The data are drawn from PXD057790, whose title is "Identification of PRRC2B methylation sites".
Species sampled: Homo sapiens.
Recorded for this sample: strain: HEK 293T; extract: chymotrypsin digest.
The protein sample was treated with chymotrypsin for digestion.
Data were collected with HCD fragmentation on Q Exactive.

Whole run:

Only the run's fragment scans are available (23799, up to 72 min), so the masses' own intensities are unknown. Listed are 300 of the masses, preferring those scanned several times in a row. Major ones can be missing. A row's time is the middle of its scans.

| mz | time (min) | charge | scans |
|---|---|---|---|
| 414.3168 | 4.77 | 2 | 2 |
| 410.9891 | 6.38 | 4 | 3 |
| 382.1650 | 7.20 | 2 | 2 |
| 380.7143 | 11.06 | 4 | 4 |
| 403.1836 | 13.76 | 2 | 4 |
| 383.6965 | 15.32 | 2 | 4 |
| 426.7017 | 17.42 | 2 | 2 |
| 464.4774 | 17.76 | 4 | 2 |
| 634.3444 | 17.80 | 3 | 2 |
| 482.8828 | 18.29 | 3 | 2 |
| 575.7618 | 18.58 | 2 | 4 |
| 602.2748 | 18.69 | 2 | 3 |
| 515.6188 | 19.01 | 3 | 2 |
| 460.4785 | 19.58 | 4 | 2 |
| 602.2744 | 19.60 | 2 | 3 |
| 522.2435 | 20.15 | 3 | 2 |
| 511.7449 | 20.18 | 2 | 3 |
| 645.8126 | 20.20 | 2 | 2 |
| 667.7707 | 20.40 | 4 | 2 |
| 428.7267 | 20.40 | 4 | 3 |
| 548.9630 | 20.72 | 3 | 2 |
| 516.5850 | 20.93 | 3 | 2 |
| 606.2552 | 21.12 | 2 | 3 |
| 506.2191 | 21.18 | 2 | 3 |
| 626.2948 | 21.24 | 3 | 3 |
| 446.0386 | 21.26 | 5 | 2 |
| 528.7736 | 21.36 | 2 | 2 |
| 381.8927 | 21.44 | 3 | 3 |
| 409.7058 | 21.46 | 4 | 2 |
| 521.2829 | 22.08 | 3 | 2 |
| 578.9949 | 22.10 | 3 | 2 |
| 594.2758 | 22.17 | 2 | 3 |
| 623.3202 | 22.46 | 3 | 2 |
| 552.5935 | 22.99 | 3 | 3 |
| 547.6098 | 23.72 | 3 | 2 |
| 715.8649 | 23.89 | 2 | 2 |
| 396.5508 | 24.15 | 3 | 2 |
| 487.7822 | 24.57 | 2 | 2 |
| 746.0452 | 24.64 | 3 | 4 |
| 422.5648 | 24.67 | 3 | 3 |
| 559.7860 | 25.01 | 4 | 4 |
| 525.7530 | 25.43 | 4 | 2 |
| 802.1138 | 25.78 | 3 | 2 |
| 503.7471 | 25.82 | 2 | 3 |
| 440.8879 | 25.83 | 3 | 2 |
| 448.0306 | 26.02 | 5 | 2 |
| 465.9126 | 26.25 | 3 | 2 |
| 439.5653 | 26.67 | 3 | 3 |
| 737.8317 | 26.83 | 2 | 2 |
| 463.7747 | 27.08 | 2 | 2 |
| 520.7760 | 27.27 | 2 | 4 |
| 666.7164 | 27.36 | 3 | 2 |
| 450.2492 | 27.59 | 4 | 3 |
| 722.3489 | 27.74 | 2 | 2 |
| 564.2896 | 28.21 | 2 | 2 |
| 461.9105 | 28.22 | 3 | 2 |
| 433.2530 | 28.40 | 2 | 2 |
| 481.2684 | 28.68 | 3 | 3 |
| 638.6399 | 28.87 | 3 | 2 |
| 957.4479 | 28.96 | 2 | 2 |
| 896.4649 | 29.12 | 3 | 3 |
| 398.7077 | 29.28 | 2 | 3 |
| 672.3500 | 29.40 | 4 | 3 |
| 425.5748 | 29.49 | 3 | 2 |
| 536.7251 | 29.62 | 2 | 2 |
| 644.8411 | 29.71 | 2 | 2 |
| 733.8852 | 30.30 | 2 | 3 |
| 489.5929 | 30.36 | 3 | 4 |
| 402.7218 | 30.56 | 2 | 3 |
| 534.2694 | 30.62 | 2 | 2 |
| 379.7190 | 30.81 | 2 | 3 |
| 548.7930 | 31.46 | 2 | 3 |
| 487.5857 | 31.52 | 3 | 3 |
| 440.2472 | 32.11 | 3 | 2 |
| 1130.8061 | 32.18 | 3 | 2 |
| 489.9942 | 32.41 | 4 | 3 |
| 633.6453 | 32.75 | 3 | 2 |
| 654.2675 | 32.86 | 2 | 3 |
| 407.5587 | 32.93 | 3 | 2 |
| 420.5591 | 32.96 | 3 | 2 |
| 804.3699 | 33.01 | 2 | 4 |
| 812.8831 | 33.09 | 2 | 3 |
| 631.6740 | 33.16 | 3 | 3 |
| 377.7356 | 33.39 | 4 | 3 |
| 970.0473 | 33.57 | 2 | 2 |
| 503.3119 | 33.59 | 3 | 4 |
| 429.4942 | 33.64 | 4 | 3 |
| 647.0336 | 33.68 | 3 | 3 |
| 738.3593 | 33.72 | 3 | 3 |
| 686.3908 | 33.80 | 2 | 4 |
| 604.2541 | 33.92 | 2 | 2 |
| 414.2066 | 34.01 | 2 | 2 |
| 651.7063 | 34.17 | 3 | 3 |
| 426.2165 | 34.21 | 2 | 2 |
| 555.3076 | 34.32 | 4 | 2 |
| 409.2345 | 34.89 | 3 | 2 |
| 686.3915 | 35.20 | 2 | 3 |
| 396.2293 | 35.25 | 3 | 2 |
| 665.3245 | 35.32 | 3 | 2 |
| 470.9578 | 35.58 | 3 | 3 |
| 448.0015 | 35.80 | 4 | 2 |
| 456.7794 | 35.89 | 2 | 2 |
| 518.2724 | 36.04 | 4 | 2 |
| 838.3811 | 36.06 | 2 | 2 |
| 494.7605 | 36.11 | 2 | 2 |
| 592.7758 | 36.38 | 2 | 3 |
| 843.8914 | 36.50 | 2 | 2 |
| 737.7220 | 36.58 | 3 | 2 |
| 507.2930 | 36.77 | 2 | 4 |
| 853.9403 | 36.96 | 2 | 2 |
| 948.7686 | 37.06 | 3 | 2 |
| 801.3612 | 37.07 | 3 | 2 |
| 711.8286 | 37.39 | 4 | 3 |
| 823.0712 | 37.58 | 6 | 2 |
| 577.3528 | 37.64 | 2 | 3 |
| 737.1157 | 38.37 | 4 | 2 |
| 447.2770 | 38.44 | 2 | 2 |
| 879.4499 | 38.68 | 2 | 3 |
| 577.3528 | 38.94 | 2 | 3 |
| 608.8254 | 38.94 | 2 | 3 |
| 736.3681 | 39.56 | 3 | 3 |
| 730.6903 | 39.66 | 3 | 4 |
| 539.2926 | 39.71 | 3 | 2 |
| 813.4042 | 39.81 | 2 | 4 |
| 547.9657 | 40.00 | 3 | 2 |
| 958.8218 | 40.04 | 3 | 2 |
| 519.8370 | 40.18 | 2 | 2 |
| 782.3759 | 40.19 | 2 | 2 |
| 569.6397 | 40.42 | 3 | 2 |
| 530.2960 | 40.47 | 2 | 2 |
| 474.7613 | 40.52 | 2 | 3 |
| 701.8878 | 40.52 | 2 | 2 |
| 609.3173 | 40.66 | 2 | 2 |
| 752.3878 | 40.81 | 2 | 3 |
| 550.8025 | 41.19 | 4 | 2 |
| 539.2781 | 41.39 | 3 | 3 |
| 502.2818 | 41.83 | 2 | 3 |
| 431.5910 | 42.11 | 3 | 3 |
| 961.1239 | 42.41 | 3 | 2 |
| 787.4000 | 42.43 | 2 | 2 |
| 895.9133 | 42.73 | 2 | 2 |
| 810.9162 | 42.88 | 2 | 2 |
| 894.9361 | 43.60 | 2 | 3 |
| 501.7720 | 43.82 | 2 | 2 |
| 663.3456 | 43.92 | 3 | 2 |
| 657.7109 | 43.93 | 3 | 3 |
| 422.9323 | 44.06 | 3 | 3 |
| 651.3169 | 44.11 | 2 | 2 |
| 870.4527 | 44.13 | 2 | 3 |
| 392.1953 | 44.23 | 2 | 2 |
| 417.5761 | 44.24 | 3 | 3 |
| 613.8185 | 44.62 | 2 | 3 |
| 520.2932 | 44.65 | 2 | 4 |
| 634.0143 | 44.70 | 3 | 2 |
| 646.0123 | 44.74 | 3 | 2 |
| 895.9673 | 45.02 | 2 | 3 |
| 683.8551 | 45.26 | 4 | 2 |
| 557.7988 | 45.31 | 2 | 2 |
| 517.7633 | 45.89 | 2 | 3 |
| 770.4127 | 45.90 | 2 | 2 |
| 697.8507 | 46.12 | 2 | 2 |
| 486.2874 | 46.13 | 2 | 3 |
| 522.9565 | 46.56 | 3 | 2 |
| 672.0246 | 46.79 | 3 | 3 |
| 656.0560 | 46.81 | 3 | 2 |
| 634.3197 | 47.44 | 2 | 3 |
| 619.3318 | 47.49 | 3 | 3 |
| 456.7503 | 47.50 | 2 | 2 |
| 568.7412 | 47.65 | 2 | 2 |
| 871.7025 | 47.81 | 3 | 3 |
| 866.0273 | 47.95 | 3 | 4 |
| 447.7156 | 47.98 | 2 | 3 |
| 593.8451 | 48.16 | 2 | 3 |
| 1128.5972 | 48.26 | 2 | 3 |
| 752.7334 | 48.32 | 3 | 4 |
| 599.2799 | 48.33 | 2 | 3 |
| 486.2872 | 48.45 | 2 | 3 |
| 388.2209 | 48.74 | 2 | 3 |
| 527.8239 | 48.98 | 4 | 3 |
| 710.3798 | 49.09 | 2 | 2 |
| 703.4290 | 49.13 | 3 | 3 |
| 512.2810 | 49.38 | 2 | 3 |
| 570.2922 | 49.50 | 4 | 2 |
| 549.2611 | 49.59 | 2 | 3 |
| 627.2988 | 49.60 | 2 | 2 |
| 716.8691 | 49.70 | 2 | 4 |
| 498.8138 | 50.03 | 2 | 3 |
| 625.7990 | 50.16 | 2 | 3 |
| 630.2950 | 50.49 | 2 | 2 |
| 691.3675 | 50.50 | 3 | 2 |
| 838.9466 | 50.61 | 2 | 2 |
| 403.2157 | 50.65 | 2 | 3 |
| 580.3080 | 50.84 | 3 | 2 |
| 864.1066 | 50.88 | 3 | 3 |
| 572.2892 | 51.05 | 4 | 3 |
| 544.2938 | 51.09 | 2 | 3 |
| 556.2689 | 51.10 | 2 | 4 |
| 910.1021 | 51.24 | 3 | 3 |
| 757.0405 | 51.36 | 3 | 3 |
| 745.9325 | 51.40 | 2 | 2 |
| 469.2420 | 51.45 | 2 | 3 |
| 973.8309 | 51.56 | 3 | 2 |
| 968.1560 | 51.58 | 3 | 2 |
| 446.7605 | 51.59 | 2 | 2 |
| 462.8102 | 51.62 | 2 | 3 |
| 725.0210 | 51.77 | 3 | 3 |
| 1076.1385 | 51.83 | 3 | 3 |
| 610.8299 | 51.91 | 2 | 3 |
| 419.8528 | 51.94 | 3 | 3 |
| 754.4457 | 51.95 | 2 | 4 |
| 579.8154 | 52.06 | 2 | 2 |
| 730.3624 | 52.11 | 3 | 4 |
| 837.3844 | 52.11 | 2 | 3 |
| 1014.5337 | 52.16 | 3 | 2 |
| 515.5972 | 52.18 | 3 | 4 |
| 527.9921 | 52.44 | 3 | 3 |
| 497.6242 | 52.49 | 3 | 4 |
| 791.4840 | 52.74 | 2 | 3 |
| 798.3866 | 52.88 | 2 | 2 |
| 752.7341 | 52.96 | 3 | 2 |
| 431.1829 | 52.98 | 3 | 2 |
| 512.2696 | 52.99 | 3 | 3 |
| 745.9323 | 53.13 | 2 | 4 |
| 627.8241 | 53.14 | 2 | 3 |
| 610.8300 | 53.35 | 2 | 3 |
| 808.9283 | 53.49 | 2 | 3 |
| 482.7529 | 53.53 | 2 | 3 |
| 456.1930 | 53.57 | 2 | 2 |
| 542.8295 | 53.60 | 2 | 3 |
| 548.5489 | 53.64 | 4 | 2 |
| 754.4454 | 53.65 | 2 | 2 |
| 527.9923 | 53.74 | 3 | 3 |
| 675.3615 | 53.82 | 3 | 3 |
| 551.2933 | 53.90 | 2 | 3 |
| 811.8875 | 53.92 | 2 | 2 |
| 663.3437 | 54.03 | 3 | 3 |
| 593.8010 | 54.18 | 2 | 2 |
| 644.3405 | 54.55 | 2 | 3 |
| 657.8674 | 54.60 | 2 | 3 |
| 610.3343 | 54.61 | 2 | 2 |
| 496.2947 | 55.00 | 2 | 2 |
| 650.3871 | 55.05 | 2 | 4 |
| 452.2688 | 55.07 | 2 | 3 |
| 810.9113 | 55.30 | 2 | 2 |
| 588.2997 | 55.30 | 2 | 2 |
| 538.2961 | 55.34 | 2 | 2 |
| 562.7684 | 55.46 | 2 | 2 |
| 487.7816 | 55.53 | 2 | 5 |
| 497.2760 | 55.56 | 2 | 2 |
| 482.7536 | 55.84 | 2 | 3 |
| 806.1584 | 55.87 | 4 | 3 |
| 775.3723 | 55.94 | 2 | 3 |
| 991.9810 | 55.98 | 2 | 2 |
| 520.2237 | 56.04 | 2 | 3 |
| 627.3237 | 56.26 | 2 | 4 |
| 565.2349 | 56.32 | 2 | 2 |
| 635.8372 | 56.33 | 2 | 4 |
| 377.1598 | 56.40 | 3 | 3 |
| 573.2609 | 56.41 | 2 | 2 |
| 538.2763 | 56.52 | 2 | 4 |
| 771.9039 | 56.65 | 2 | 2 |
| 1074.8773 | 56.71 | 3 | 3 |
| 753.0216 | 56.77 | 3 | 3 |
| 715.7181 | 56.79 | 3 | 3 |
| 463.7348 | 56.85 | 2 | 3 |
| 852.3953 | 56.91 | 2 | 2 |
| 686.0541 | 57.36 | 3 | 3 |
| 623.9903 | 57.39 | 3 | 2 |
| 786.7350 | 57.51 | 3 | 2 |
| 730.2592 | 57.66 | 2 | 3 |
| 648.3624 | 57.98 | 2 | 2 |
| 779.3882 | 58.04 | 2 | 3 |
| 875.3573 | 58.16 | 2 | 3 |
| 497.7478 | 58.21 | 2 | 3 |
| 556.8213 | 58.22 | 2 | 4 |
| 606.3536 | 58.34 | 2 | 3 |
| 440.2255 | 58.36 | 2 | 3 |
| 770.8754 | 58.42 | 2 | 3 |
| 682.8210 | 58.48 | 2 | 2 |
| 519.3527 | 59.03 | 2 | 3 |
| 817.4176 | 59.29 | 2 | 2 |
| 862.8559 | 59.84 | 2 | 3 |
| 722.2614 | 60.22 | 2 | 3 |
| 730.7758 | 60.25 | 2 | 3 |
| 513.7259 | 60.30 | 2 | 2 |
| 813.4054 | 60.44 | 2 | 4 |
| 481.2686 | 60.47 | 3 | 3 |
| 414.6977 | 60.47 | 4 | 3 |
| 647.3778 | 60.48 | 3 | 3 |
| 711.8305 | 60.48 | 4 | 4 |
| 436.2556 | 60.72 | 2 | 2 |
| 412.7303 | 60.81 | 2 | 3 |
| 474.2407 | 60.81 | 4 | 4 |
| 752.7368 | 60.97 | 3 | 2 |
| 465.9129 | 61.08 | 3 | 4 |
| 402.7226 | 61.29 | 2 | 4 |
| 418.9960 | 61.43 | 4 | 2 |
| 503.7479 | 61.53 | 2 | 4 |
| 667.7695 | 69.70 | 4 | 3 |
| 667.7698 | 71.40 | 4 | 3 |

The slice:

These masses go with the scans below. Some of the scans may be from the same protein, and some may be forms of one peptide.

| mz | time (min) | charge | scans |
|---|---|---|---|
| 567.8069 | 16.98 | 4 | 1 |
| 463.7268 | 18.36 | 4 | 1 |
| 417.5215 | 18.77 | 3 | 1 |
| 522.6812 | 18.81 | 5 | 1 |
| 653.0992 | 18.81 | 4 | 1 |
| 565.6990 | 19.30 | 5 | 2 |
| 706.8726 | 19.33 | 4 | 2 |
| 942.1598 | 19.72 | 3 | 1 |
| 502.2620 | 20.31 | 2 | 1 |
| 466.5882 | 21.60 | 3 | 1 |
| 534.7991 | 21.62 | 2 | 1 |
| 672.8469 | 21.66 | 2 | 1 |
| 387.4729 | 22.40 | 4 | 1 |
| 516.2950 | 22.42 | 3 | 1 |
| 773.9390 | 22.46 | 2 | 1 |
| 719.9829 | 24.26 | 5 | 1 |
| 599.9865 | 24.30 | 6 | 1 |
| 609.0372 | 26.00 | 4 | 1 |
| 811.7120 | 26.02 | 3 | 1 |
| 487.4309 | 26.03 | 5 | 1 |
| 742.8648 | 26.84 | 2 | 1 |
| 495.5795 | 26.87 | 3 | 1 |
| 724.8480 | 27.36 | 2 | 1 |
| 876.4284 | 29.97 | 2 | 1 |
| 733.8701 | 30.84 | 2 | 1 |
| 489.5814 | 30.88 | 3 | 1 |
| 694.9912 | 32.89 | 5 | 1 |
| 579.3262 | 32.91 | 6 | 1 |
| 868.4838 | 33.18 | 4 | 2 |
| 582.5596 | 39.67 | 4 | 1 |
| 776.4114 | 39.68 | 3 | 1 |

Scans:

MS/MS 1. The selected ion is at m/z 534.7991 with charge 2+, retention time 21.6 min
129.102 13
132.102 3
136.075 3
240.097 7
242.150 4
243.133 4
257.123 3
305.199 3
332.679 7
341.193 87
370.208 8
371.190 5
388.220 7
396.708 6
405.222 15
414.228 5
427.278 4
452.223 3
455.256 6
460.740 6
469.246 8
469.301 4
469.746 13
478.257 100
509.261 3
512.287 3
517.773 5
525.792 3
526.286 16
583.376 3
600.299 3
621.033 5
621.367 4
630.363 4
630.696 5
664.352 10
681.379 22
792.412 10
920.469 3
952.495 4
Peaks accounted for: a2 129.102, y1 132.102, y2-H2O 242.150, y2-NH3 243.133, internal QQ 257.123, b6-NH3++ 332.679, b6++ 341.193, y3-H2O 370.208, y3-NH3 371.190, y3 388.220, b7-NH3++ 396.708, b7++ 405.222, b8-NH3++ 460.740, b8++ 469.246, b4 469.301, prec-H2O++ 525.792, prec-NH3++ 526.286, y5 600.299, b6-NH3 664.352, b6 681.379, b7-NH3 792.412, b8-NH3 920.469, y8-NH3 952.495
Possible identities:
1) VGRRPDQQL (firm)
From: SERPINE1 mRNA-binding protein 1 (SERBP1, Q8NC51)

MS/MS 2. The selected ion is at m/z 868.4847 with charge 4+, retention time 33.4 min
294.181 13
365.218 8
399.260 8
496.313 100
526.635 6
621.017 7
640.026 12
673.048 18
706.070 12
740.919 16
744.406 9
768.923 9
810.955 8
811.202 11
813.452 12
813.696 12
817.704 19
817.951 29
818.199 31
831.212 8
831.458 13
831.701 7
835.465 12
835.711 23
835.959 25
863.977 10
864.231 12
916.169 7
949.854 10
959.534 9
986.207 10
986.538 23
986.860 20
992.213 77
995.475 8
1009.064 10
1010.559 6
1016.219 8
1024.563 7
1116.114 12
Peaks accounted for: internal PPV 294.181, internal PPVA 365.218, y4 399.260, y5 496.313, b13+++ 526.635, b16+++ 621.017, b17+++ 640.026, b18+++ 673.048, b19+++ 706.070, b12++ 740.919, b20+++ 744.406, prec-NH3++++ 863.977, prec-NH3++++ 13C 864.231, b17++ 959.534, y19-H2O++ 986.538, b26+++ 992.213, b18++ 1009.064, b27+++ 1024.563, b20++ 1116.114
Possible identities:
1) RKESQKDRKNPLPPSVGVVDKKEETQPPVAL with an M+1 precursor (good)
From: SERPINE1 mRNA-binding protein 1 (SERBP1, Q8NC51)

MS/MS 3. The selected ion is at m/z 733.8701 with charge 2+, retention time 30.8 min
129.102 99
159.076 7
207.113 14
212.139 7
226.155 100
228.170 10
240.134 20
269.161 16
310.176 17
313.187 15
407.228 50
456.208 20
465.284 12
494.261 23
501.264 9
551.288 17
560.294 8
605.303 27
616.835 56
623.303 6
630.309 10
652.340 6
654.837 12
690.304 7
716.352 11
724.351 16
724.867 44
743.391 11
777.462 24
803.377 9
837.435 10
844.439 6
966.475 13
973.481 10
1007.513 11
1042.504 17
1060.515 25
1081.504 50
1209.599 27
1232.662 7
Peaks accounted for: b2 159.076, internal PK 226.155, internal VK 228.170, b3-H2O 240.134, y2 310.176, internal SPK 313.187, y3 407.228, y4 494.261, b5 501.264, y10++ 605.303, y5 623.303, b6 630.309, y11++ 654.837, y6 724.351, prec-H2O++ 724.867, b7 743.391, y7 837.435, b8 844.439, y8 966.475, b9 973.481, b10-H2O 1042.504, b10 1060.515, y9 1081.504, y10 1209.599
Possible identities:
1) GTVKDELTESPKY (firm)
From: SERPINE1 mRNA-binding protein 1 (SERBP1, Q8NC51)

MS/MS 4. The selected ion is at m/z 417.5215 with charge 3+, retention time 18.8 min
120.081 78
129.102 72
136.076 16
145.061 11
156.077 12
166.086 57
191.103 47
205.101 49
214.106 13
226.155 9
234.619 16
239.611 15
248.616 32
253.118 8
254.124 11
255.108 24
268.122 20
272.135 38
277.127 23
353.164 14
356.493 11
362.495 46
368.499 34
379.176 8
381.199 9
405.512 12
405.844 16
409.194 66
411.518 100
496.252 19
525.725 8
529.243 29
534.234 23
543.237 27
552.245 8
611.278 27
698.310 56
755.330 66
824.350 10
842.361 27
Peaks accounted for: F immonium 120.081, internal SG 145.061, y1 166.086, b3++ 205.101, b4-H2O++ 239.611, b4++ 248.616, y2 253.118, b2-H2O 254.124, b2-NH3 255.108, b5-H2O++ 268.122, b2 272.135, b5++ 277.127, y10+++ 379.176, a3 381.199, b3 409.194, prec-H2O+++ 411.518, y4 496.252, b10-H2O++ 534.234, b10++ 543.237, y5 611.278, y6 698.310, y7 755.330, y8-H2O 824.350, y8 842.361
Possible identities:
1) DRHSGSDRSSF (firm)
From: SERPINE1 mRNA-binding protein 1 (SERBP1, Q8NC51)

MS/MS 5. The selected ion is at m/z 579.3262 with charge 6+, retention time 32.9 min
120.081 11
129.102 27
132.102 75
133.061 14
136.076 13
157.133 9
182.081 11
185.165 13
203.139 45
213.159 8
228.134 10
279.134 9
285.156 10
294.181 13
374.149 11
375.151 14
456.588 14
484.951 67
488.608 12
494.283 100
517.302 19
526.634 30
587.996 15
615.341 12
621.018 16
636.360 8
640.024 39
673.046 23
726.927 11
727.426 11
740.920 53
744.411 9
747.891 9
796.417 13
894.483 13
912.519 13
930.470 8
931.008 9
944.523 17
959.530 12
Peaks accounted for: y1 132.102, y2 203.139, internal PPV 294.181, b11+++ 456.588, b12+++ 494.283, b13+++ 526.634, b15+++ 587.996, b16+++ 621.018, b17+++ 640.024, b18+++ 673.046, b12++ 740.920, b20+++ 744.411, b17++ 959.530
Possible identities:
1) RKESQKDRKNPLPPSVGVVDKKEETQPPVAL with an M+1 precursor (good)
From: SERPINE1 mRNA-binding protein 1 (SERBP1, Q8NC51)

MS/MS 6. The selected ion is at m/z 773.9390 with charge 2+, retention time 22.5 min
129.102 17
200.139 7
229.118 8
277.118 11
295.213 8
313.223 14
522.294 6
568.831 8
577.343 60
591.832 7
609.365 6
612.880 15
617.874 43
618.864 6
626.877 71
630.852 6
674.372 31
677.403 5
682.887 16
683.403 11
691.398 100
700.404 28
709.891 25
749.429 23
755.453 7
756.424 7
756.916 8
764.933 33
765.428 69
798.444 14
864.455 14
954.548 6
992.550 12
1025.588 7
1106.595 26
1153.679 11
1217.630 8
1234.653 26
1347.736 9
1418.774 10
Peaks accounted for: b2 200.139, internal VE 229.118, y2-H2O 277.118, b3-H2O 295.213, b3 313.223, y4 522.294, b10-NH3++ 568.831, b10++ 577.343, b11-H2O++ 617.874, b11++ 626.877, y11++ 674.372, b12-NH3++ 682.887, b12++ 691.398, y12++ 709.891, y6 749.429, prec-H2O++ 764.933, prec-NH3++ 765.428, b7 798.444, y7 864.455, b8 954.548, y8 992.550, b9 1025.588, y9 1106.595, b10 1153.679, y10-NH3 1217.630, y10 1234.653, y11 1347.736, y12 1418.774
Possible identities:
1) KAIQNKDRAKVEF (firm)
From: SERPINE1 mRNA-binding protein 1 (SERBP1, Q8NC51)

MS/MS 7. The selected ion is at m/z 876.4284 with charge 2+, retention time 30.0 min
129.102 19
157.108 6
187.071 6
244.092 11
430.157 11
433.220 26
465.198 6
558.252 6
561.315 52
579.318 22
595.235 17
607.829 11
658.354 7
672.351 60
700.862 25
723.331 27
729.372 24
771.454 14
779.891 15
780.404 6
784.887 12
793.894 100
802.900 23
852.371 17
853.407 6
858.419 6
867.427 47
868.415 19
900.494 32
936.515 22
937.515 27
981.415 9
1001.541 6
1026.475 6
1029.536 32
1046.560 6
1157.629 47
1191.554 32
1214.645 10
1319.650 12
Peaks accounted for: internal GE 187.071, internal GEG 244.092, b3 433.220, b4 561.315, b9++ 579.318, y6 595.235, b10++ 607.829, b11++ 672.351, b12++ 700.862, y7 723.331, b13++ 729.372, b6 771.454, b14-H2O++ 784.887, b14++ 793.894, y8 852.371, prec-H2O++ 867.427, b7 900.494, y9 981.415, a8 1001.541, b8 1029.536, b9 1157.629, y11 1191.554, b10 1214.645, y12 1319.650
Possible identities:
1) RFEKPLEEKGEGGEF (good)
From: SERPINE1 mRNA-binding protein 1 (SERBP1, Q8NC51)

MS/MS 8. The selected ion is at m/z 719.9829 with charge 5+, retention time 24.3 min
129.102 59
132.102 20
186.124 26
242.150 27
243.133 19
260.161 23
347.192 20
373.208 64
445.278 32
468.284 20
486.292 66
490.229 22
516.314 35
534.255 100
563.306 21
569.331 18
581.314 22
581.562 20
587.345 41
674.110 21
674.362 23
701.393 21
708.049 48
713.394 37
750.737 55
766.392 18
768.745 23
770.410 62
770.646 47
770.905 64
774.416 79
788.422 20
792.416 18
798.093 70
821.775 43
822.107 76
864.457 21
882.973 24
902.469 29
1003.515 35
Peaks accounted for: y1 132.102, internal GK 186.124, y2-H2O 242.150, y2-NH3 243.133, y2 260.161, y4 445.278, y5 516.314, y6 587.345, y7 701.393, b24+++ 708.049, b15++ 713.394, b25+++ 750.737, b17++ 770.410, b17++ 13C 770.905, b26+++ 774.416, y8 788.422, b27+++ 798.093, b28+++ 821.775, b28+++ 13C 822.107, b29+++ 864.457, b20++ 882.973, y9 902.469, y10 1003.515
Possible identities:
1) KAAENKKKEAGGGGVGGPGAKSAAQAAAQTNSNAAGKQL with an M+2 precursor (good)
From: SERPINE1 mRNA-binding protein 1 (SERBP1, Q8NC51)

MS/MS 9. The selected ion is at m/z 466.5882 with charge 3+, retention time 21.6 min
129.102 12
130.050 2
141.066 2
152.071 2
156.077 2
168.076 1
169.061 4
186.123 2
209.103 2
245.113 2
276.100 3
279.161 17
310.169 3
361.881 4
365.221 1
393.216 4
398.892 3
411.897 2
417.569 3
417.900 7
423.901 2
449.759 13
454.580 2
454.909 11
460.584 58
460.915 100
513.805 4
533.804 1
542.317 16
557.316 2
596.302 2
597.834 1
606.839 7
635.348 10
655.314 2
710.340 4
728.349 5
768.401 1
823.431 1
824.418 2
Peaks accounted for: y1-H2O 130.050, b2-H2O 168.076, b2-NH3 169.061, internal GK 186.123, y2 245.113, y4++ 279.161, y9+++ 361.881, y6++ 393.216, y11+++ 423.901, y7++ 449.759, prec-H2O+++ 460.584, prec-NH3+++ 460.915, y8++ 513.805, y9-NH3++ 533.804, y9++ 542.317, y4 557.316, b6-NH3 596.302, y10-H2O++ 597.834, y10++ 606.839, y11++ 635.348, y5-NH3 655.314, y6-NH3 768.401, b8-H2O 823.431, b8-NH3 824.418
Possible identities:
1) QGEGKIIDRRPE (firm)
From: SERPINE1 mRNA-binding protein 1 (SERBP1, Q8NC51)

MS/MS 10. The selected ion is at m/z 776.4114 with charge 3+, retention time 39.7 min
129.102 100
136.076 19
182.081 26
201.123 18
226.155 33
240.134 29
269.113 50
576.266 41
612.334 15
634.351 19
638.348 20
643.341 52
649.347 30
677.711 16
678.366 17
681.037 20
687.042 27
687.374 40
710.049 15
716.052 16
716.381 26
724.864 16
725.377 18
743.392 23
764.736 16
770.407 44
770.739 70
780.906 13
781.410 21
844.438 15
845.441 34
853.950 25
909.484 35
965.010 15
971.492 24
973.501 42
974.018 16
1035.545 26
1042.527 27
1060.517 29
Compared with scan 3, this peptide measures about 860.49 Da heavier. The peaks in common include that scan's b7, b8 and b10. Shifted by that mass, divided by the ion's charge: scan 3's y10++ to 1035.545 (y17++ here).
Peaks accounted for: Y immonium 136.076, y1 182.081, internal TV 201.123, internal PK 226.155, b3-H2O 240.134, y2 269.113, y10++ 634.351, y5 638.348, b12++ 643.341, b13++ 724.864, b7-H2O 725.377, b7 743.392, prec-H2O+++ 770.407, prec-NH3+++ 770.739, b14++ 781.410, b8 844.438, b15++ 845.441, b16++ 909.484, b17-NH3++ 965.010, y16++ 971.492, y17++ 1035.545, b10 1060.517
Possible identities:
1) GTVKDELTESPKYIQKQISY (firm)
From: SERPINE1 mRNA-binding protein 1 (SERBP1, Q8NC51)

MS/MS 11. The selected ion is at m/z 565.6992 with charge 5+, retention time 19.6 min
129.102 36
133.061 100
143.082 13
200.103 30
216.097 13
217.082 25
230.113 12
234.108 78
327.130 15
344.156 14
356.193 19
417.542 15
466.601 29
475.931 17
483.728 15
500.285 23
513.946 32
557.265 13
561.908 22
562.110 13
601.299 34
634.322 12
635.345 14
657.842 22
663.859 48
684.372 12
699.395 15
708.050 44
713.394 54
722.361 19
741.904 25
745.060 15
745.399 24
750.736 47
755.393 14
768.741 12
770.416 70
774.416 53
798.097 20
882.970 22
Peaks accounted for: y1 133.061, internal AA 143.082, internal AQ 200.103, y2-H2O 216.097, y2-NH3 217.082, internal QT 230.113, y2 234.108, y3-H2O 344.156, b15+++ 475.931, internal ENKK 500.285, b17+++ 513.946, y6-H2O 557.265, y14-H2O++ 634.322, b13++ 635.345, b14++ 663.859, b23+++ 684.372, b24+++ 708.050, b15++ 713.394, b16++ 741.904, b25+++ 750.736, b17++ 770.416, b26+++ 774.416, b27+++ 798.097, b20++ 882.970
Possible identities:
1) KAAENKKKEAGGGGVGGPGAKSAAQAAAQTN (good)
From: SERPINE1 mRNA-binding protein 1 (SERBP1, Q8NC51)

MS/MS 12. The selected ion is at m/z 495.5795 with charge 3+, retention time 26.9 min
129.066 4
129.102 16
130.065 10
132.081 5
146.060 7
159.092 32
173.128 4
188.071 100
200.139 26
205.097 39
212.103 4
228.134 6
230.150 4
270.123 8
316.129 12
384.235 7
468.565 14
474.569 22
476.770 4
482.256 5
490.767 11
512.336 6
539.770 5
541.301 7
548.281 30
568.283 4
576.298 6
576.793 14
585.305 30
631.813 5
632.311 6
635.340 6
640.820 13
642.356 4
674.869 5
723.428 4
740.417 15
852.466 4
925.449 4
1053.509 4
Peaks accounted for: internal GA 129.066, W immonium 159.092, a2 200.139, y1 205.097, internal PN 212.103, b2 228.134, y2-NH3 316.129, b3 384.235, b9-NH3++ 482.256, b9++ 490.767, b10-NH3++ 539.770, b10++ 548.281, b11-NH3++ 568.283, b11++ 576.793, b12-H2O++ 631.813, b12-NH3++ 632.311, b12++ 640.820, b6 723.428, b7 852.466
Possible identities:
1) NIRKPNEGADGQW (firm)
From: SERPINE1 mRNA-binding protein 1 (SERBP1, Q8NC51)

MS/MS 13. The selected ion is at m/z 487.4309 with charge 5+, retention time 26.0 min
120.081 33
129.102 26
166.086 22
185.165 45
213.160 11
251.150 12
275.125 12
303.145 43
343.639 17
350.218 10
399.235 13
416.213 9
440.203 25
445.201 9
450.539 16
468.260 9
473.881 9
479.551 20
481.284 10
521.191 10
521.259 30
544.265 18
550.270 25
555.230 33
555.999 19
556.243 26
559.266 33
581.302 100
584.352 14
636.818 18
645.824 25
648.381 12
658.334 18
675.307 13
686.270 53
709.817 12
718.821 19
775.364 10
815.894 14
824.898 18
Peaks accounted for: F immonium 120.081, y1 166.086, a2 185.165, b2 213.160, internal LH 251.150, internal HH 275.125, y2 303.145, y5++ 343.639, b3 350.218, y3 440.203, internal HKSK 481.284, internal MDHH 521.191, b14+++ 521.259, b15+++ 550.270, y4 555.230, y5 686.270, b15-H2O++ 815.894, b15++ 824.898
Possible identities:
1) VLHKSKSEEAHAEDSVMDHHF (good)
From: SERPINE1 mRNA-binding protein 1 (SERBP1, Q8NC51)

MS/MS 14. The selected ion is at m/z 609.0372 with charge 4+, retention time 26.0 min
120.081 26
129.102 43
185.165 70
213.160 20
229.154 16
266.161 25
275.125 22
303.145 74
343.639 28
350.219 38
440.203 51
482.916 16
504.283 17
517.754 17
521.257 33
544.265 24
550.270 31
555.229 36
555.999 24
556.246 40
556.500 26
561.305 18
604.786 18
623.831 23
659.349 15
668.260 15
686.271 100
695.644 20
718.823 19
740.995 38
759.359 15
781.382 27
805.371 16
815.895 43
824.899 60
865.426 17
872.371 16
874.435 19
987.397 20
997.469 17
The same neutral mass as scan 13, in a different charge state and at about the same time. Shared peaks include scan 13's b14+++, b15++, b15+++, y2, y3, y4, y5 and y5++.
Peaks accounted for: F immonium 120.081, a2 185.165, b2 213.160, internal HK 266.161, internal HH 275.125, y2 303.145, y5++ 343.639, b3 350.219, y3 440.203, b13+++ 482.916, b14+++ 521.257, b15+++ 550.270, y4 555.229, y19++++ 555.999, y19++++ 13C 556.246, y19++++ 13C2 556.500, prec-NH3++++ 604.786, b11++ 623.831, b12++ 659.349, y5-H2O 668.260, y5 686.271, y19+++ 740.995, b14++ 781.382, b15-H2O++ 815.895, b15++ 824.899, b16-H2O++ 865.426, y7 872.371, b16++ 874.435, y8 987.397, b18++ 997.469
Possible identities:
1) VLHKSKSEEAHAEDSVMDHHF (firm)
From: SERPINE1 mRNA-binding protein 1 (SERBP1, Q8NC51)

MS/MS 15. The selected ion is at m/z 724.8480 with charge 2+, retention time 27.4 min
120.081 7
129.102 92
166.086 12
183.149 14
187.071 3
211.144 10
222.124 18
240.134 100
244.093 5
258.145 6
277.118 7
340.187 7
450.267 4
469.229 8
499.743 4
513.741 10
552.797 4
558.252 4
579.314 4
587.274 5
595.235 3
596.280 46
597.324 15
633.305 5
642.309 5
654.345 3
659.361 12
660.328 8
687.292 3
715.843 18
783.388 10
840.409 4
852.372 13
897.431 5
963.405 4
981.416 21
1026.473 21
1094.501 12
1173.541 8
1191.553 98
Relative to scan 7, this peptide measures about 303.16 Da lighter. Shared peaks include scan 7's y6, y8, y9 and y11. Shifted by that mass, divided by the ion's charge: that scan's b7 to 597.324 (b5 here), b14++ to 642.309 (b12++ here).
Peaks accounted for: F immonium 120.081, y1 166.086, internal PL-CO 183.149, internal GE 187.071, internal PL 211.144, b2-H2O 240.134, internal GEG 244.093, b2 258.145, y2-H2O 277.118, internal PLE 340.187, b4-H2O 450.267, internal PLEE 469.229, b5-H2O 579.314, y11-H2O++ 587.274, y6 595.235, y11++ 596.280, b5 597.324, b12-H2O++ 633.305, b12++ 642.309, internal PLEEKG 654.345, y12++ 660.328, prec-H2O++ 715.843, y8 852.372, y9-H2O 963.405, y9 981.416, y10 1094.501, y11-H2O 1173.541, y11 1191.553
Possible identities:
1) EKPLEEKGEGGEF (firm)
From: SERPINE1 mRNA-binding protein 1 (SERBP1, Q8NC51)

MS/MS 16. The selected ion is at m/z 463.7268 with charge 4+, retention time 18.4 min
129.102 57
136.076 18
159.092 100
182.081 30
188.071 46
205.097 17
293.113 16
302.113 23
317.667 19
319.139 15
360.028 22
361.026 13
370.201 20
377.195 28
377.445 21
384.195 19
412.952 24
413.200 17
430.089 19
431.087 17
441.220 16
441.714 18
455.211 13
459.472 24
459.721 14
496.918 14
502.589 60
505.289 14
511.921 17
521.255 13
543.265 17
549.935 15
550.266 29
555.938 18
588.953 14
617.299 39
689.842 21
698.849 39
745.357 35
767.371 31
Peaks accounted for: W immonium 159.092, y1 205.097, y2-NH3 302.113, b6-H2O++ 317.667, y2 319.139, b10+++ 370.201, prec-NH3++++ 459.472, prec-NH3++++ 13C 459.721, b5-H2O 505.289, b15+++ 511.921, y10++ 543.265, b16+++ 549.935, b16+++ 13C 550.266, y16+++ 588.953, b14-H2O++ 689.842, b14++ 698.849, b7 767.371
Possible identities:
1) SGLKHEDKRGGSGSHNW (good)
From: SERPINE1 mRNA-binding protein 1 (SERBP1, Q8NC51)

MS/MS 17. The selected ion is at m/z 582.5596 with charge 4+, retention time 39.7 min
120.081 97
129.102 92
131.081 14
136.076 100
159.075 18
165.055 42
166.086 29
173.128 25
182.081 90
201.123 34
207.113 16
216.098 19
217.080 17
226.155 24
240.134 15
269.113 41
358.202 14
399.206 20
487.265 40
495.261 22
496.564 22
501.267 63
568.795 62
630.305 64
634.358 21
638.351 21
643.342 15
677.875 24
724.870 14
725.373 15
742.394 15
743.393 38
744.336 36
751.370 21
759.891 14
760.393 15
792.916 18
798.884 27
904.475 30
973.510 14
The same neutral mass as scan 10, at another charge and at about the same time. The peaks in common include that scan's b7, b12++, b13++, y1, y2, y5 and y10++.
Peaks accounted for: a2 131.081, Y immonium 136.076, b2 159.075, internal TV-CO 173.128, y1 182.081, internal TV 201.123, internal ES 217.080, internal PK 226.155, b3-H2O 240.134, y2 269.113, y12+++ 495.261, b5 501.267, b6 630.305, y10++ 634.358, y5 638.351, b12++ 643.342, y11++ 677.875, b13++ 724.870, b7-H2O 725.373, y12++ 742.394, b7 743.393, y13++ 792.916, b17++ 973.510
Possible identities:
1) GTVKDELTESPKYIQKQISY (firm)
From: SERPINE1 mRNA-binding protein 1 (SERBP1, Q8NC51)

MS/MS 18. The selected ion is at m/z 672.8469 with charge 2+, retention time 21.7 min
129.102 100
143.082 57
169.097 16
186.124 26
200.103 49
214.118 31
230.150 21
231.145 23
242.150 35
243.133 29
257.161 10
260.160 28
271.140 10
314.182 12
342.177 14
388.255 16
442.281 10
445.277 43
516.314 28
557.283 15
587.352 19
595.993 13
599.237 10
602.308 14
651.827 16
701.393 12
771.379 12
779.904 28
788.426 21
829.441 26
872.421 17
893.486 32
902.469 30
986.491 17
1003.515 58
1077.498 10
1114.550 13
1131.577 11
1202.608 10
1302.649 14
Peaks accounted for: b2 143.082, a3 186.124, internal AQ 200.103, b3 214.118, y2-H2O 242.150, y2-NH3 243.133, internal KQ 257.161, y2 260.160, internal AAQ 271.140, a4 314.182, b4 342.177, y3 388.255, y4 445.277, y5 516.314, y11-H2O++ 557.283, y6 587.352, y7 701.393, y8 788.426, y9 902.469, y10-NH3 986.491, y10 1003.515, y11-NH3 1114.550, y11 1131.577, y12 1202.608
Possible identities:
1) AAAQTNSNAAGKQL (firm)
From: SERPINE1 mRNA-binding protein 1 (SERBP1, Q8NC51)

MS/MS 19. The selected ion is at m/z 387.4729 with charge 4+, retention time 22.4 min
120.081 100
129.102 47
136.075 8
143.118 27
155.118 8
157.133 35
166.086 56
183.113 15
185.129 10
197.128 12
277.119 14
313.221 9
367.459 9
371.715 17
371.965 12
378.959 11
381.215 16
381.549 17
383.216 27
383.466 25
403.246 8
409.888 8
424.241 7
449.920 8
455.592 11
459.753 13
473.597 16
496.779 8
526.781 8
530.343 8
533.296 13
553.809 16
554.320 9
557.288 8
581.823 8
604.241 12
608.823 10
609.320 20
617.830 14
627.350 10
Peaks accounted for: F immonium 120.081, internal AI-CO 157.133, y1 166.086, b2-NH3 183.113, internal AI 185.129, y2-H2O 277.119, b3 313.221, prec-NH3++++ 383.216, prec-NH3++++ 13C 383.466, y11+++ 449.920, y12+++ 473.597, y8++ 496.779, y10-H2O++ 608.823, y10-NH3++ 609.320, y10++ 617.830
Possible identities:
1) KAIQNKDRAKVEF (firm)
From: SERPINE1 mRNA-binding protein 1 (SERBP1, Q8NC51)

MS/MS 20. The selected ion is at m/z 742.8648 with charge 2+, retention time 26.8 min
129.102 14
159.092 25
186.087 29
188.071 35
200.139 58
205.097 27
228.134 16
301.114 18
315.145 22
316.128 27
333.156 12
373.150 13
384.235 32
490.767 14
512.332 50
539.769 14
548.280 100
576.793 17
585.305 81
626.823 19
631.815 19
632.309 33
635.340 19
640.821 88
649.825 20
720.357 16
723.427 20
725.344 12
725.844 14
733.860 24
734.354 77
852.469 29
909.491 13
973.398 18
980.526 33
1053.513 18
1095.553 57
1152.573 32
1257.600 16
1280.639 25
The same neutral mass as scan 12, at another charge and at about the same time. Recurring here: scan 12's b3, b6, b7, b9++, b10++, b11++, b12++ and y1.
Peaks accounted for: W immonium 159.092, internal GQ 186.087, a2 200.139, y1 205.097, b2 228.134, internal NEG 301.114, y2-H2O 315.145, y2-NH3 316.128, y2 333.156, y3-NH3 373.150, b3 384.235, b9++ 490.767, b4 512.332, b10-NH3++ 539.769, b10++ 548.280, b11++ 576.793, b12-H2O++ 631.815, b12-NH3++ 632.309, b12++ 640.821, b6 723.427, prec-H2O++ 733.860, prec-NH3++ 734.354, b7 852.469, b8 909.491, y9 973.398, b9 980.526, b10 1095.553, b11 1152.573, y11 1257.600, b12 1280.639
Possible identities:
1) NIRKPNEGADGQW (firm)
From: SERPINE1 mRNA-binding protein 1 (SERBP1, Q8NC51)

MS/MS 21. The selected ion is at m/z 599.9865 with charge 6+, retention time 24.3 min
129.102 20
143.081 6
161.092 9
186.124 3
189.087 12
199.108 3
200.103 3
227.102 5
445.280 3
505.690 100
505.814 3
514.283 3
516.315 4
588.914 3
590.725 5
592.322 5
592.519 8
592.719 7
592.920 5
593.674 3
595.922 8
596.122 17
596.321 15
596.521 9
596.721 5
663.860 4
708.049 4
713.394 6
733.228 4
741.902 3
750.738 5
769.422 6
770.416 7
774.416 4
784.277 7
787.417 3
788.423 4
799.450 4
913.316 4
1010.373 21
Peaks accounted for: y4 445.280, y5 516.315, b14++ 663.860, b24+++ 708.049, b15++ 713.394, b16++ 741.902, b25+++ 750.738, b17++ 770.416, b26+++ 774.416, y8 788.423
Possible identities:
1) KAAENKKKEAGGGGVGGPGAKSAAQAAAQTNSNAAGKQL with an M+1 precursor (good)
From: SERPINE1 mRNA-binding protein 1 (SERBP1, Q8NC51)

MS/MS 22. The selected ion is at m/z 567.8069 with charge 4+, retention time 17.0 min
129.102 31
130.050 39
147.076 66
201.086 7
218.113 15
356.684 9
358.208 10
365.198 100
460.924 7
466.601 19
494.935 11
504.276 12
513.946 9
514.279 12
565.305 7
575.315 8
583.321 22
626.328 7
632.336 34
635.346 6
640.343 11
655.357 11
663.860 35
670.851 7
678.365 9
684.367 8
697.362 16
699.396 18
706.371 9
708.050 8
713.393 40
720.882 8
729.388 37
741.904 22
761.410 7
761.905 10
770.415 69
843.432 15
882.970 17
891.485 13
Against scan 11, this peptide measures about 556.26 Da lighter. Shared peaks include scan 11's b14++, b15++, b16++, b17++, b17+++, b20++, b23+++ and b24+++. Shifted by that mass, divided by the ion's charge: that scan's b25+++ to 565.305 (b19+++ here).
Peaks accounted for: y1-NH3 130.050, y1 147.076, y2-NH3 201.086, y2 218.113, y8-NH3++ 356.684, internal AKSA 358.208, y8++ 365.198, b16+++ 494.935, y5 504.276, b17+++ 513.946, b17+++ 13C 514.279, b19+++ 565.305, y6 575.315, y7 632.336, b13++ 635.346, b14++ 663.860, b23+++ 684.367, b24+++ 708.050, b15++ 713.393, y8 729.388, b16++ 741.904, b17-H2O++ 761.410, b17-NH3++ 761.905, b17++ 770.415, y10 843.432, b20++ 882.970
Possible identities:
1) KAAENKKKEAGGGGVGGPGAKSAAQ (good)
From: SERPINE1 mRNA-binding protein 1 (SERBP1, Q8NC51)

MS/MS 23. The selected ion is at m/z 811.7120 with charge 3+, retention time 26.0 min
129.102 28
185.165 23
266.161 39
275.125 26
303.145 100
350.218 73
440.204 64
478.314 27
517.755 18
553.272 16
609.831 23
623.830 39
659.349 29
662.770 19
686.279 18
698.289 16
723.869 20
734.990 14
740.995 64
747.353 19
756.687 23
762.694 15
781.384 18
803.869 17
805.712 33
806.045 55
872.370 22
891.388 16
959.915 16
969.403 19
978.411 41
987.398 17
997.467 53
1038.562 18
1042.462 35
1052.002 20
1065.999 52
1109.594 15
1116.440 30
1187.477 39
The same neutral mass as scan 13, at another charge and at about the same time. Shared peaks include that scan's b3, y2 and y3.
Peaks accounted for: a2 185.165, internal HK 266.161, internal HH 275.125, y2 303.145, b3 350.218, y3 440.204, b4 478.314, b11++ 623.830, b12++ 659.349, y11++ 662.770, y12++ 698.289, b13++ 723.869, y19+++ 740.995, b14++ 781.384, prec-H2O+++ 805.712, prec-NH3+++ 806.045, y7 872.370, y17++ 978.411, y8 987.398, b18++ 997.467, b9 1038.562, y18++ 1042.462, b19++ 1065.999, b10 1109.594, y9 1116.440, y10 1187.477
Possible identities:
1) VLHKSKSEEAHAEDSVMDHHF (firm)
From: SERPINE1 mRNA-binding protein 1 (SERBP1, Q8NC51)

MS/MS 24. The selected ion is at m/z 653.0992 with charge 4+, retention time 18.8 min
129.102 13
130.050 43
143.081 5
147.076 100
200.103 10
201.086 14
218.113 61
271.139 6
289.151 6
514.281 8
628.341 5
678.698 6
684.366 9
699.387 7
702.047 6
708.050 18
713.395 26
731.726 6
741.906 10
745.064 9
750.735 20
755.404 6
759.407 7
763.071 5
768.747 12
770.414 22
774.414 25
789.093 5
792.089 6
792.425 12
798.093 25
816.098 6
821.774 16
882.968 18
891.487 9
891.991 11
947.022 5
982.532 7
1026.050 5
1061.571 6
Against scan 11, the neutral mass is about 215.09 Da lighter. Shared peaks include scan 11's b16++, b17++, b20++, b23+++, b24+++, b25+++, b26+++ and b27+++.
Peaks accounted for: y1-NH3 130.050, internal AA 143.081, y1 147.076, y2-H2O 200.103, y2-NH3 201.086, y2 218.113, y3-H2O 271.139, y3 289.151, b23+++ 684.366, b24+++ 708.050, b15++ 713.395, b16++ 741.906, b25+++ 750.735, b17++ 770.414, b26+++ 774.414, b27+++ 798.093, b28+++ 821.774, b20++ 882.968, b21++ 947.022, b23++ 1026.050, b24++ 1061.571
Possible identities:
1) KAAENKKKEAGGGGVGGPGAKSAAQAAAQ (good)
From: SERPINE1 mRNA-binding protein 1 (SERBP1, Q8NC51)

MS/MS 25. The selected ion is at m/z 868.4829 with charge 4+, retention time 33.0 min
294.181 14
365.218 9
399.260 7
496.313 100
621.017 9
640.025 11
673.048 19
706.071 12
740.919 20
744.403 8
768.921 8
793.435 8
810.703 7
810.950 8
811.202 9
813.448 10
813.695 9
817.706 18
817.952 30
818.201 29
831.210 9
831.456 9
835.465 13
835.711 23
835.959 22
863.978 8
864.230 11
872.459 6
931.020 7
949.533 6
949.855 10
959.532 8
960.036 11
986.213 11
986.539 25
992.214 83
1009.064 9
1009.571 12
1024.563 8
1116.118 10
Peaks accounted for: internal PPV 294.181, internal PPVA 365.218, y4 399.260, y5 496.313, b16+++ 621.017, b17+++ 640.025, b18+++ 673.048, b19+++ 706.071, b12++ 740.919, prec-NH3++++ 863.978, prec-NH3++++ 13C 864.230, b7 872.459, b16++ 931.020, b17++ 959.532, b17++ 13C 960.036, y19-H2O++ 986.539, b26+++ 992.214, b18++ 1009.064, b18++ 13C 1009.571, b27+++ 1024.563, b20++ 1116.118
Possible identities:
1) RKESQKDRKNPLPPSVGVVDKKEETQPPVAL with an M+1 precursor (good)
From: SERPINE1 mRNA-binding protein 1 (SERBP1, Q8NC51)

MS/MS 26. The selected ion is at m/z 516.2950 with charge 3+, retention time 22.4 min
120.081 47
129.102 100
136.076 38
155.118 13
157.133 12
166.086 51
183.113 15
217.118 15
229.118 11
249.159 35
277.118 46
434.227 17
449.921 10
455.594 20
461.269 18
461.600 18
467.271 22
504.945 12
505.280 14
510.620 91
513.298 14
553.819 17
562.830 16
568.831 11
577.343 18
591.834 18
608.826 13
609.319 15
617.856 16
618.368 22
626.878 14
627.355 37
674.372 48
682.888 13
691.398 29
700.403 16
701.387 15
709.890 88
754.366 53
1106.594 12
The same neutral mass as scan 6, in a different charge state and at about the same time. Recurring here: that scan's b10++, b11++, b12++, y9, y11++ and y12++.
Peaks accounted for: F immonium 120.081, y1 166.086, b2-NH3 183.113, internal VE 229.118, y2-H2O 277.118, prec-NH3+++ 510.620, b9++ 513.298, b10-NH3++ 568.831, b10++ 577.343, y10-H2O++ 608.826, y10-NH3++ 609.319, b11-NH3++ 618.368, b11++ 626.878, y11++ 674.372, b12-NH3++ 682.888, b12++ 691.398, y12++ 709.890, y9 1106.594
Possible identities:
1) KAIQNKDRAKVEF (firm)
From: SERPINE1 mRNA-binding protein 1 (SERBP1, Q8NC51)

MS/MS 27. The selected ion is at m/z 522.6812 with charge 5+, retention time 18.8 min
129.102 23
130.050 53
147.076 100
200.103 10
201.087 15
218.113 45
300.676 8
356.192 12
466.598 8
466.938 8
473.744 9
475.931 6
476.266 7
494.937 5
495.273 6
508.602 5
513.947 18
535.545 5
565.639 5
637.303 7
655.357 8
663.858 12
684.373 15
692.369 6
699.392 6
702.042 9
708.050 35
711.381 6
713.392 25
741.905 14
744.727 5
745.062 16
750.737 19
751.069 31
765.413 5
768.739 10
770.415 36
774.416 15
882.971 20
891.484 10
Same neutral mass as scan 24, in a different charge state and at about the same time. Shared peaks include that scan's b17++, b20++, b23+++, b24+++, b25+++, b26+++, y1 and y2.
Peaks accounted for: y1-NH3 130.050, y1 147.076, y2-H2O 200.103, y2-NH3 201.087, y2 218.113, b15+++ 475.931, b15+++ 13C 476.266, b16+++ 494.937, b16+++ 13C 495.273, b17+++ 513.947, b14++ 663.858, b23+++ 684.373, b24+++ 708.050, b15++ 713.392, b16++ 741.905, b25+++ 750.737, b25+++ 13C 751.069, b17++ 770.415, b26+++ 774.416, b20++ 882.971
Possible identities:
1) KAAENKKKEAGGGGVGGPGAKSAAQAAAQ (good)
From: SERPINE1 mRNA-binding protein 1 (SERBP1, Q8NC51)

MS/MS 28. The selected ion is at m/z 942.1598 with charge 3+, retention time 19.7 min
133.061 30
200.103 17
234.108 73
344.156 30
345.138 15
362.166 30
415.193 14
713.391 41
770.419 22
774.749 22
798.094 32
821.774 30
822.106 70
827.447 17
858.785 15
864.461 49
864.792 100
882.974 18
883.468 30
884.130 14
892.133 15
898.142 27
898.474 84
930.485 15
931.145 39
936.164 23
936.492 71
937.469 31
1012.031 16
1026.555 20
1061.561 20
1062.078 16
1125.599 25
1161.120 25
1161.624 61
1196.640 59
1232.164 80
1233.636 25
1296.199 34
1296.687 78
The same neutral mass as scan 11, in a different charge state and at about the same time. Recurring here: scan 11's b15++, b17++, b20++, y1 and y2.
Peaks accounted for: y1 133.061, internal AQ 200.103, y2 234.108, y3-H2O 344.156, y3-NH3 345.138, y3 362.166, y4-H2O 415.193, b15++ 713.391, b17++ 770.419, b20++ 882.974, b20++ 13C 883.468, prec-H2O+++ 936.164, prec-NH3+++ 936.492, b24++ 1061.561, b25++ 1125.599, b26++ 1161.120, b26++ 13C 1161.624, b27++ 1196.640, b28++ 1232.164, b29++ 1296.199
Possible identities:
1) KAAENKKKEAGGGGVGGPGAKSAAQAAAQTN (good)
From: SERPINE1 mRNA-binding protein 1 (SERBP1, Q8NC51)

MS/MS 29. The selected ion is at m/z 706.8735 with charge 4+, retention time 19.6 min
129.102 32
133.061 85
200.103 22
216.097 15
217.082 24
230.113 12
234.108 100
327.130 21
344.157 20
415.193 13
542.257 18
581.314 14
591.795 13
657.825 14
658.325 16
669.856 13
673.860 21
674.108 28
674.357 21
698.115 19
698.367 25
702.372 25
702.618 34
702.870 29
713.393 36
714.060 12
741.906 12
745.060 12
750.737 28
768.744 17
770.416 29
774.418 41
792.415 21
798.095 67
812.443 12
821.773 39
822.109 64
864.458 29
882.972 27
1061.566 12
Same neutral mass as scan 11, in a different charge state and at about the same time. The peaks in common include scan 11's b16++, b17++, b20++, b25+++, b26+++, b27+++, y1 and y2.
Peaks accounted for: y1 133.061, internal AQ 200.103, y2-H2O 216.097, y2-NH3 217.082, internal QT 230.113, y2 234.108, y3-H2O 344.157, y4-H2O 415.193, prec-H2O++++ 702.372, prec-NH3++++ 702.618, prec-NH3++++ 13C 702.870, b15++ 713.393, b16++ 741.906, b25+++ 750.737, b17++ 770.416, b26+++ 774.418, b27+++ 798.095, b28+++ 821.773, b28+++ 13C 822.109, b29+++ 864.458, b20++ 882.972, b24++ 1061.566
Possible identities:
1) KAAENKKKEAGGGGVGGPGAKSAAQAAAQTN (good)
From: SERPINE1 mRNA-binding protein 1 (SERBP1, Q8NC51)

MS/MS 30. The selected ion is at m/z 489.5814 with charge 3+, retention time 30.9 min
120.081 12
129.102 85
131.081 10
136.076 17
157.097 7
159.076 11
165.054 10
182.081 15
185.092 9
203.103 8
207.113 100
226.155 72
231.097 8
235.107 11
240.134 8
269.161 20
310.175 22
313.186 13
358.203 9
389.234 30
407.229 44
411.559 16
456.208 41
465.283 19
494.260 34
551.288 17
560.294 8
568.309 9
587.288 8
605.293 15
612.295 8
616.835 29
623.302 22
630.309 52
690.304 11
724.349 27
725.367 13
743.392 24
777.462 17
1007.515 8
Same neutral mass as scan 3, in a different charge state and at about the same time. The peaks in common include that scan's b2, b6, b7, y2, y3, y4, y5 and y6.
Peaks accounted for: a2 131.081, Y immonium 136.076, b2 159.076, y1 182.081, b3-H2O 240.134, y2 310.175, internal SPK 313.186, y3 407.229, y4 494.260, b6-H2O 612.295, y5 623.302, b6 630.309, y6 724.349, b7 743.392
Possible identities:
1) GTVKDELTESPKY (good)
From: SERPINE1 mRNA-binding protein 1 (SERBP1, Q8NC51)

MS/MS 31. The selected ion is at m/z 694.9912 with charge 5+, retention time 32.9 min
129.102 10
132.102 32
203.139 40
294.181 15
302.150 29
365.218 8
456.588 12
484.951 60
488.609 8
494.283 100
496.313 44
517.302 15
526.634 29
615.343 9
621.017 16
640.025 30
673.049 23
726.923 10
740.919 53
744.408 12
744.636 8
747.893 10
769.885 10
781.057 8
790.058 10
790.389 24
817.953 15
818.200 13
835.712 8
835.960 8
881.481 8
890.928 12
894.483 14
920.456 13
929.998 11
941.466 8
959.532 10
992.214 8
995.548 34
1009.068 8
Peaks accounted for: y1 132.102, y2 203.139, internal PPV 294.181, internal PPVA 365.218, b11+++ 456.588, b12+++ 494.283, y5 496.313, b13+++ 526.634, b16+++ 621.017, b17+++ 640.025, b18+++ 673.049, b12++ 740.919, b20+++ 744.408, b15++ 881.481, b17++ 959.532, b26+++ 992.214, y19++ 995.548, b18++ 1009.068
Possible identities:
1) RKESQKDRKNPLPPSVGVVDKKEETQPPVAL with an M+1 precursor (good)
From: SERPINE1 mRNA-binding protein 1 (SERBP1, Q8NC51)

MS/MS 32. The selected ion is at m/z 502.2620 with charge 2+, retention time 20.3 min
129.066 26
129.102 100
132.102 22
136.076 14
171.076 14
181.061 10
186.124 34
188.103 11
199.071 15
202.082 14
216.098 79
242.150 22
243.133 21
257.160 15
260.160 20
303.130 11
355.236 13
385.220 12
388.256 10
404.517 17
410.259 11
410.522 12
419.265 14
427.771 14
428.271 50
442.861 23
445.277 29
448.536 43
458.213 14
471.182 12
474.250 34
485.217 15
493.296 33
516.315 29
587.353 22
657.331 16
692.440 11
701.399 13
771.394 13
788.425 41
Compared with scan 18, this peptide measures about 341.17 Da lighter. The peaks in common include scan 18's y2, y3, y4, y5, y6, y7 and y8.
Peaks accounted for: y1 132.102, a2 188.103, b2-NH3 199.071, b2 216.098, y2-H2O 242.150, y2-NH3 243.133, internal AGK 257.160, y2 260.160, b3 303.130, internal AGKQ 385.220, y3 388.256, y4 445.277, b5-NH3 471.182, y5 516.315, y6 587.353, y7 701.399, y8-NH3 771.394, y8 788.425
Possible identities:
1) TNSNAAGKQL (firm)
From: SERPINE1 mRNA-binding protein 1 (SERBP1, Q8NC51)

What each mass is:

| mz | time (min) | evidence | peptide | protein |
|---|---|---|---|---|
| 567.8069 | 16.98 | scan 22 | KAAENKKKEAGGGGVGGPGAKSAAQ | SERBP1 |
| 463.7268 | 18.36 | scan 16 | SGLKHEDKRGGSGSHNW | SERBP1 |
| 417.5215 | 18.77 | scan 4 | DRHSGSDRSSF | SERBP1 |
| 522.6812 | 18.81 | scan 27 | KAAENKKKEAGGGGVGGPGAKSAAQAAAQ | SERBP1 |
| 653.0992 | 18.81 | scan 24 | KAAENKKKEAGGGGVGGPGAKSAAQAAAQ | SERBP1 |
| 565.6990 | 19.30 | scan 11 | KAAENKKKEAGGGGVGGPGAKSAAQAAAQTN | SERBP1 |
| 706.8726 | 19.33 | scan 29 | KAAENKKKEAGGGGVGGPGAKSAAQAAAQTN | SERBP1 |
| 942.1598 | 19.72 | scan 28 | KAAENKKKEAGGGGVGGPGAKSAAQAAAQTN | SERBP1 |
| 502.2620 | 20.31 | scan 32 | TNSNAAGKQL | SERBP1 |
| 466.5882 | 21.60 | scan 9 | QGEGKIIDRRPE | SERBP1 |
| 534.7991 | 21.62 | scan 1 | VGRRPDQQL | SERBP1 |
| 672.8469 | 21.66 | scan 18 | AAAQTNSNAAGKQL | SERBP1 |
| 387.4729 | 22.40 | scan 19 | KAIQNKDRAKVEF | SERBP1 |
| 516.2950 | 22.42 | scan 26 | KAIQNKDRAKVEF | SERBP1 |
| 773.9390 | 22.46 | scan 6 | KAIQNKDRAKVEF | SERBP1 |
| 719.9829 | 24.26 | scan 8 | KAAENKKKEAGGGGVGGPGAKSAAQAAAQTNSNAAGKQL with an M+2 precursor | SERBP1 |
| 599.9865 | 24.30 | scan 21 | KAAENKKKEAGGGGVGGPGAKSAAQAAAQTNSNAAGKQL with an M+1 precursor | SERBP1 |
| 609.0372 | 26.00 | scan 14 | VLHKSKSEEAHAEDSVMDHHF | SERBP1 |
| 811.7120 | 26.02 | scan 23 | VLHKSKSEEAHAEDSVMDHHF | SERBP1 |
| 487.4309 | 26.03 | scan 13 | VLHKSKSEEAHAEDSVMDHHF | SERBP1 |
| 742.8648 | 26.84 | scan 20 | NIRKPNEGADGQW | SERBP1 |
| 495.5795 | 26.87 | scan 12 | NIRKPNEGADGQW | SERBP1 |
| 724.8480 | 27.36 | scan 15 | EKPLEEKGEGGEF | SERBP1 |
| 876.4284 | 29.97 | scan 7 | RFEKPLEEKGEGGEF | SERBP1 |
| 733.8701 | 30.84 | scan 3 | GTVKDELTESPKY | SERBP1 |
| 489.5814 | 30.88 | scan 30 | GTVKDELTESPKY | SERBP1 |
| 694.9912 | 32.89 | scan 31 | RKESQKDRKNPLPPSVGVVDKKEETQPPVAL with an M+1 precursor | SERBP1 |
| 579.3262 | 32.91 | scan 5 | RKESQKDRKNPLPPSVGVVDKKEETQPPVAL with an M+1 precursor | SERBP1 |
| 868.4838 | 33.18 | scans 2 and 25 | RKESQKDRKNPLPPSVGVVDKKEETQPPVAL with an M+1 precursor | SERBP1 |
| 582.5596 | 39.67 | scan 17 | GTVKDELTESPKYIQKQISY | SERBP1 |
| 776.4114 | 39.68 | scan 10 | GTVKDELTESPKYIQKQISY | SERBP1 |

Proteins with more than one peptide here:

- Scans 1, 2, 3, 4, 5, 6, 7, 8, 9, 10, 11, 12, 13, 14, 15, 16, 17, 18, 19, 20, 21, 22, 23, 24, 25, 26, 27, 28, 29, 30, 31 and 32: 18 peptides of SERPINE1 mRNA-binding protein 1 (SERBP1, Q8NC51). These scans cover residues 32-101, 109-129, 137-151, 194-204, 208-244, 294-319 and 324-344 of its 408 residues.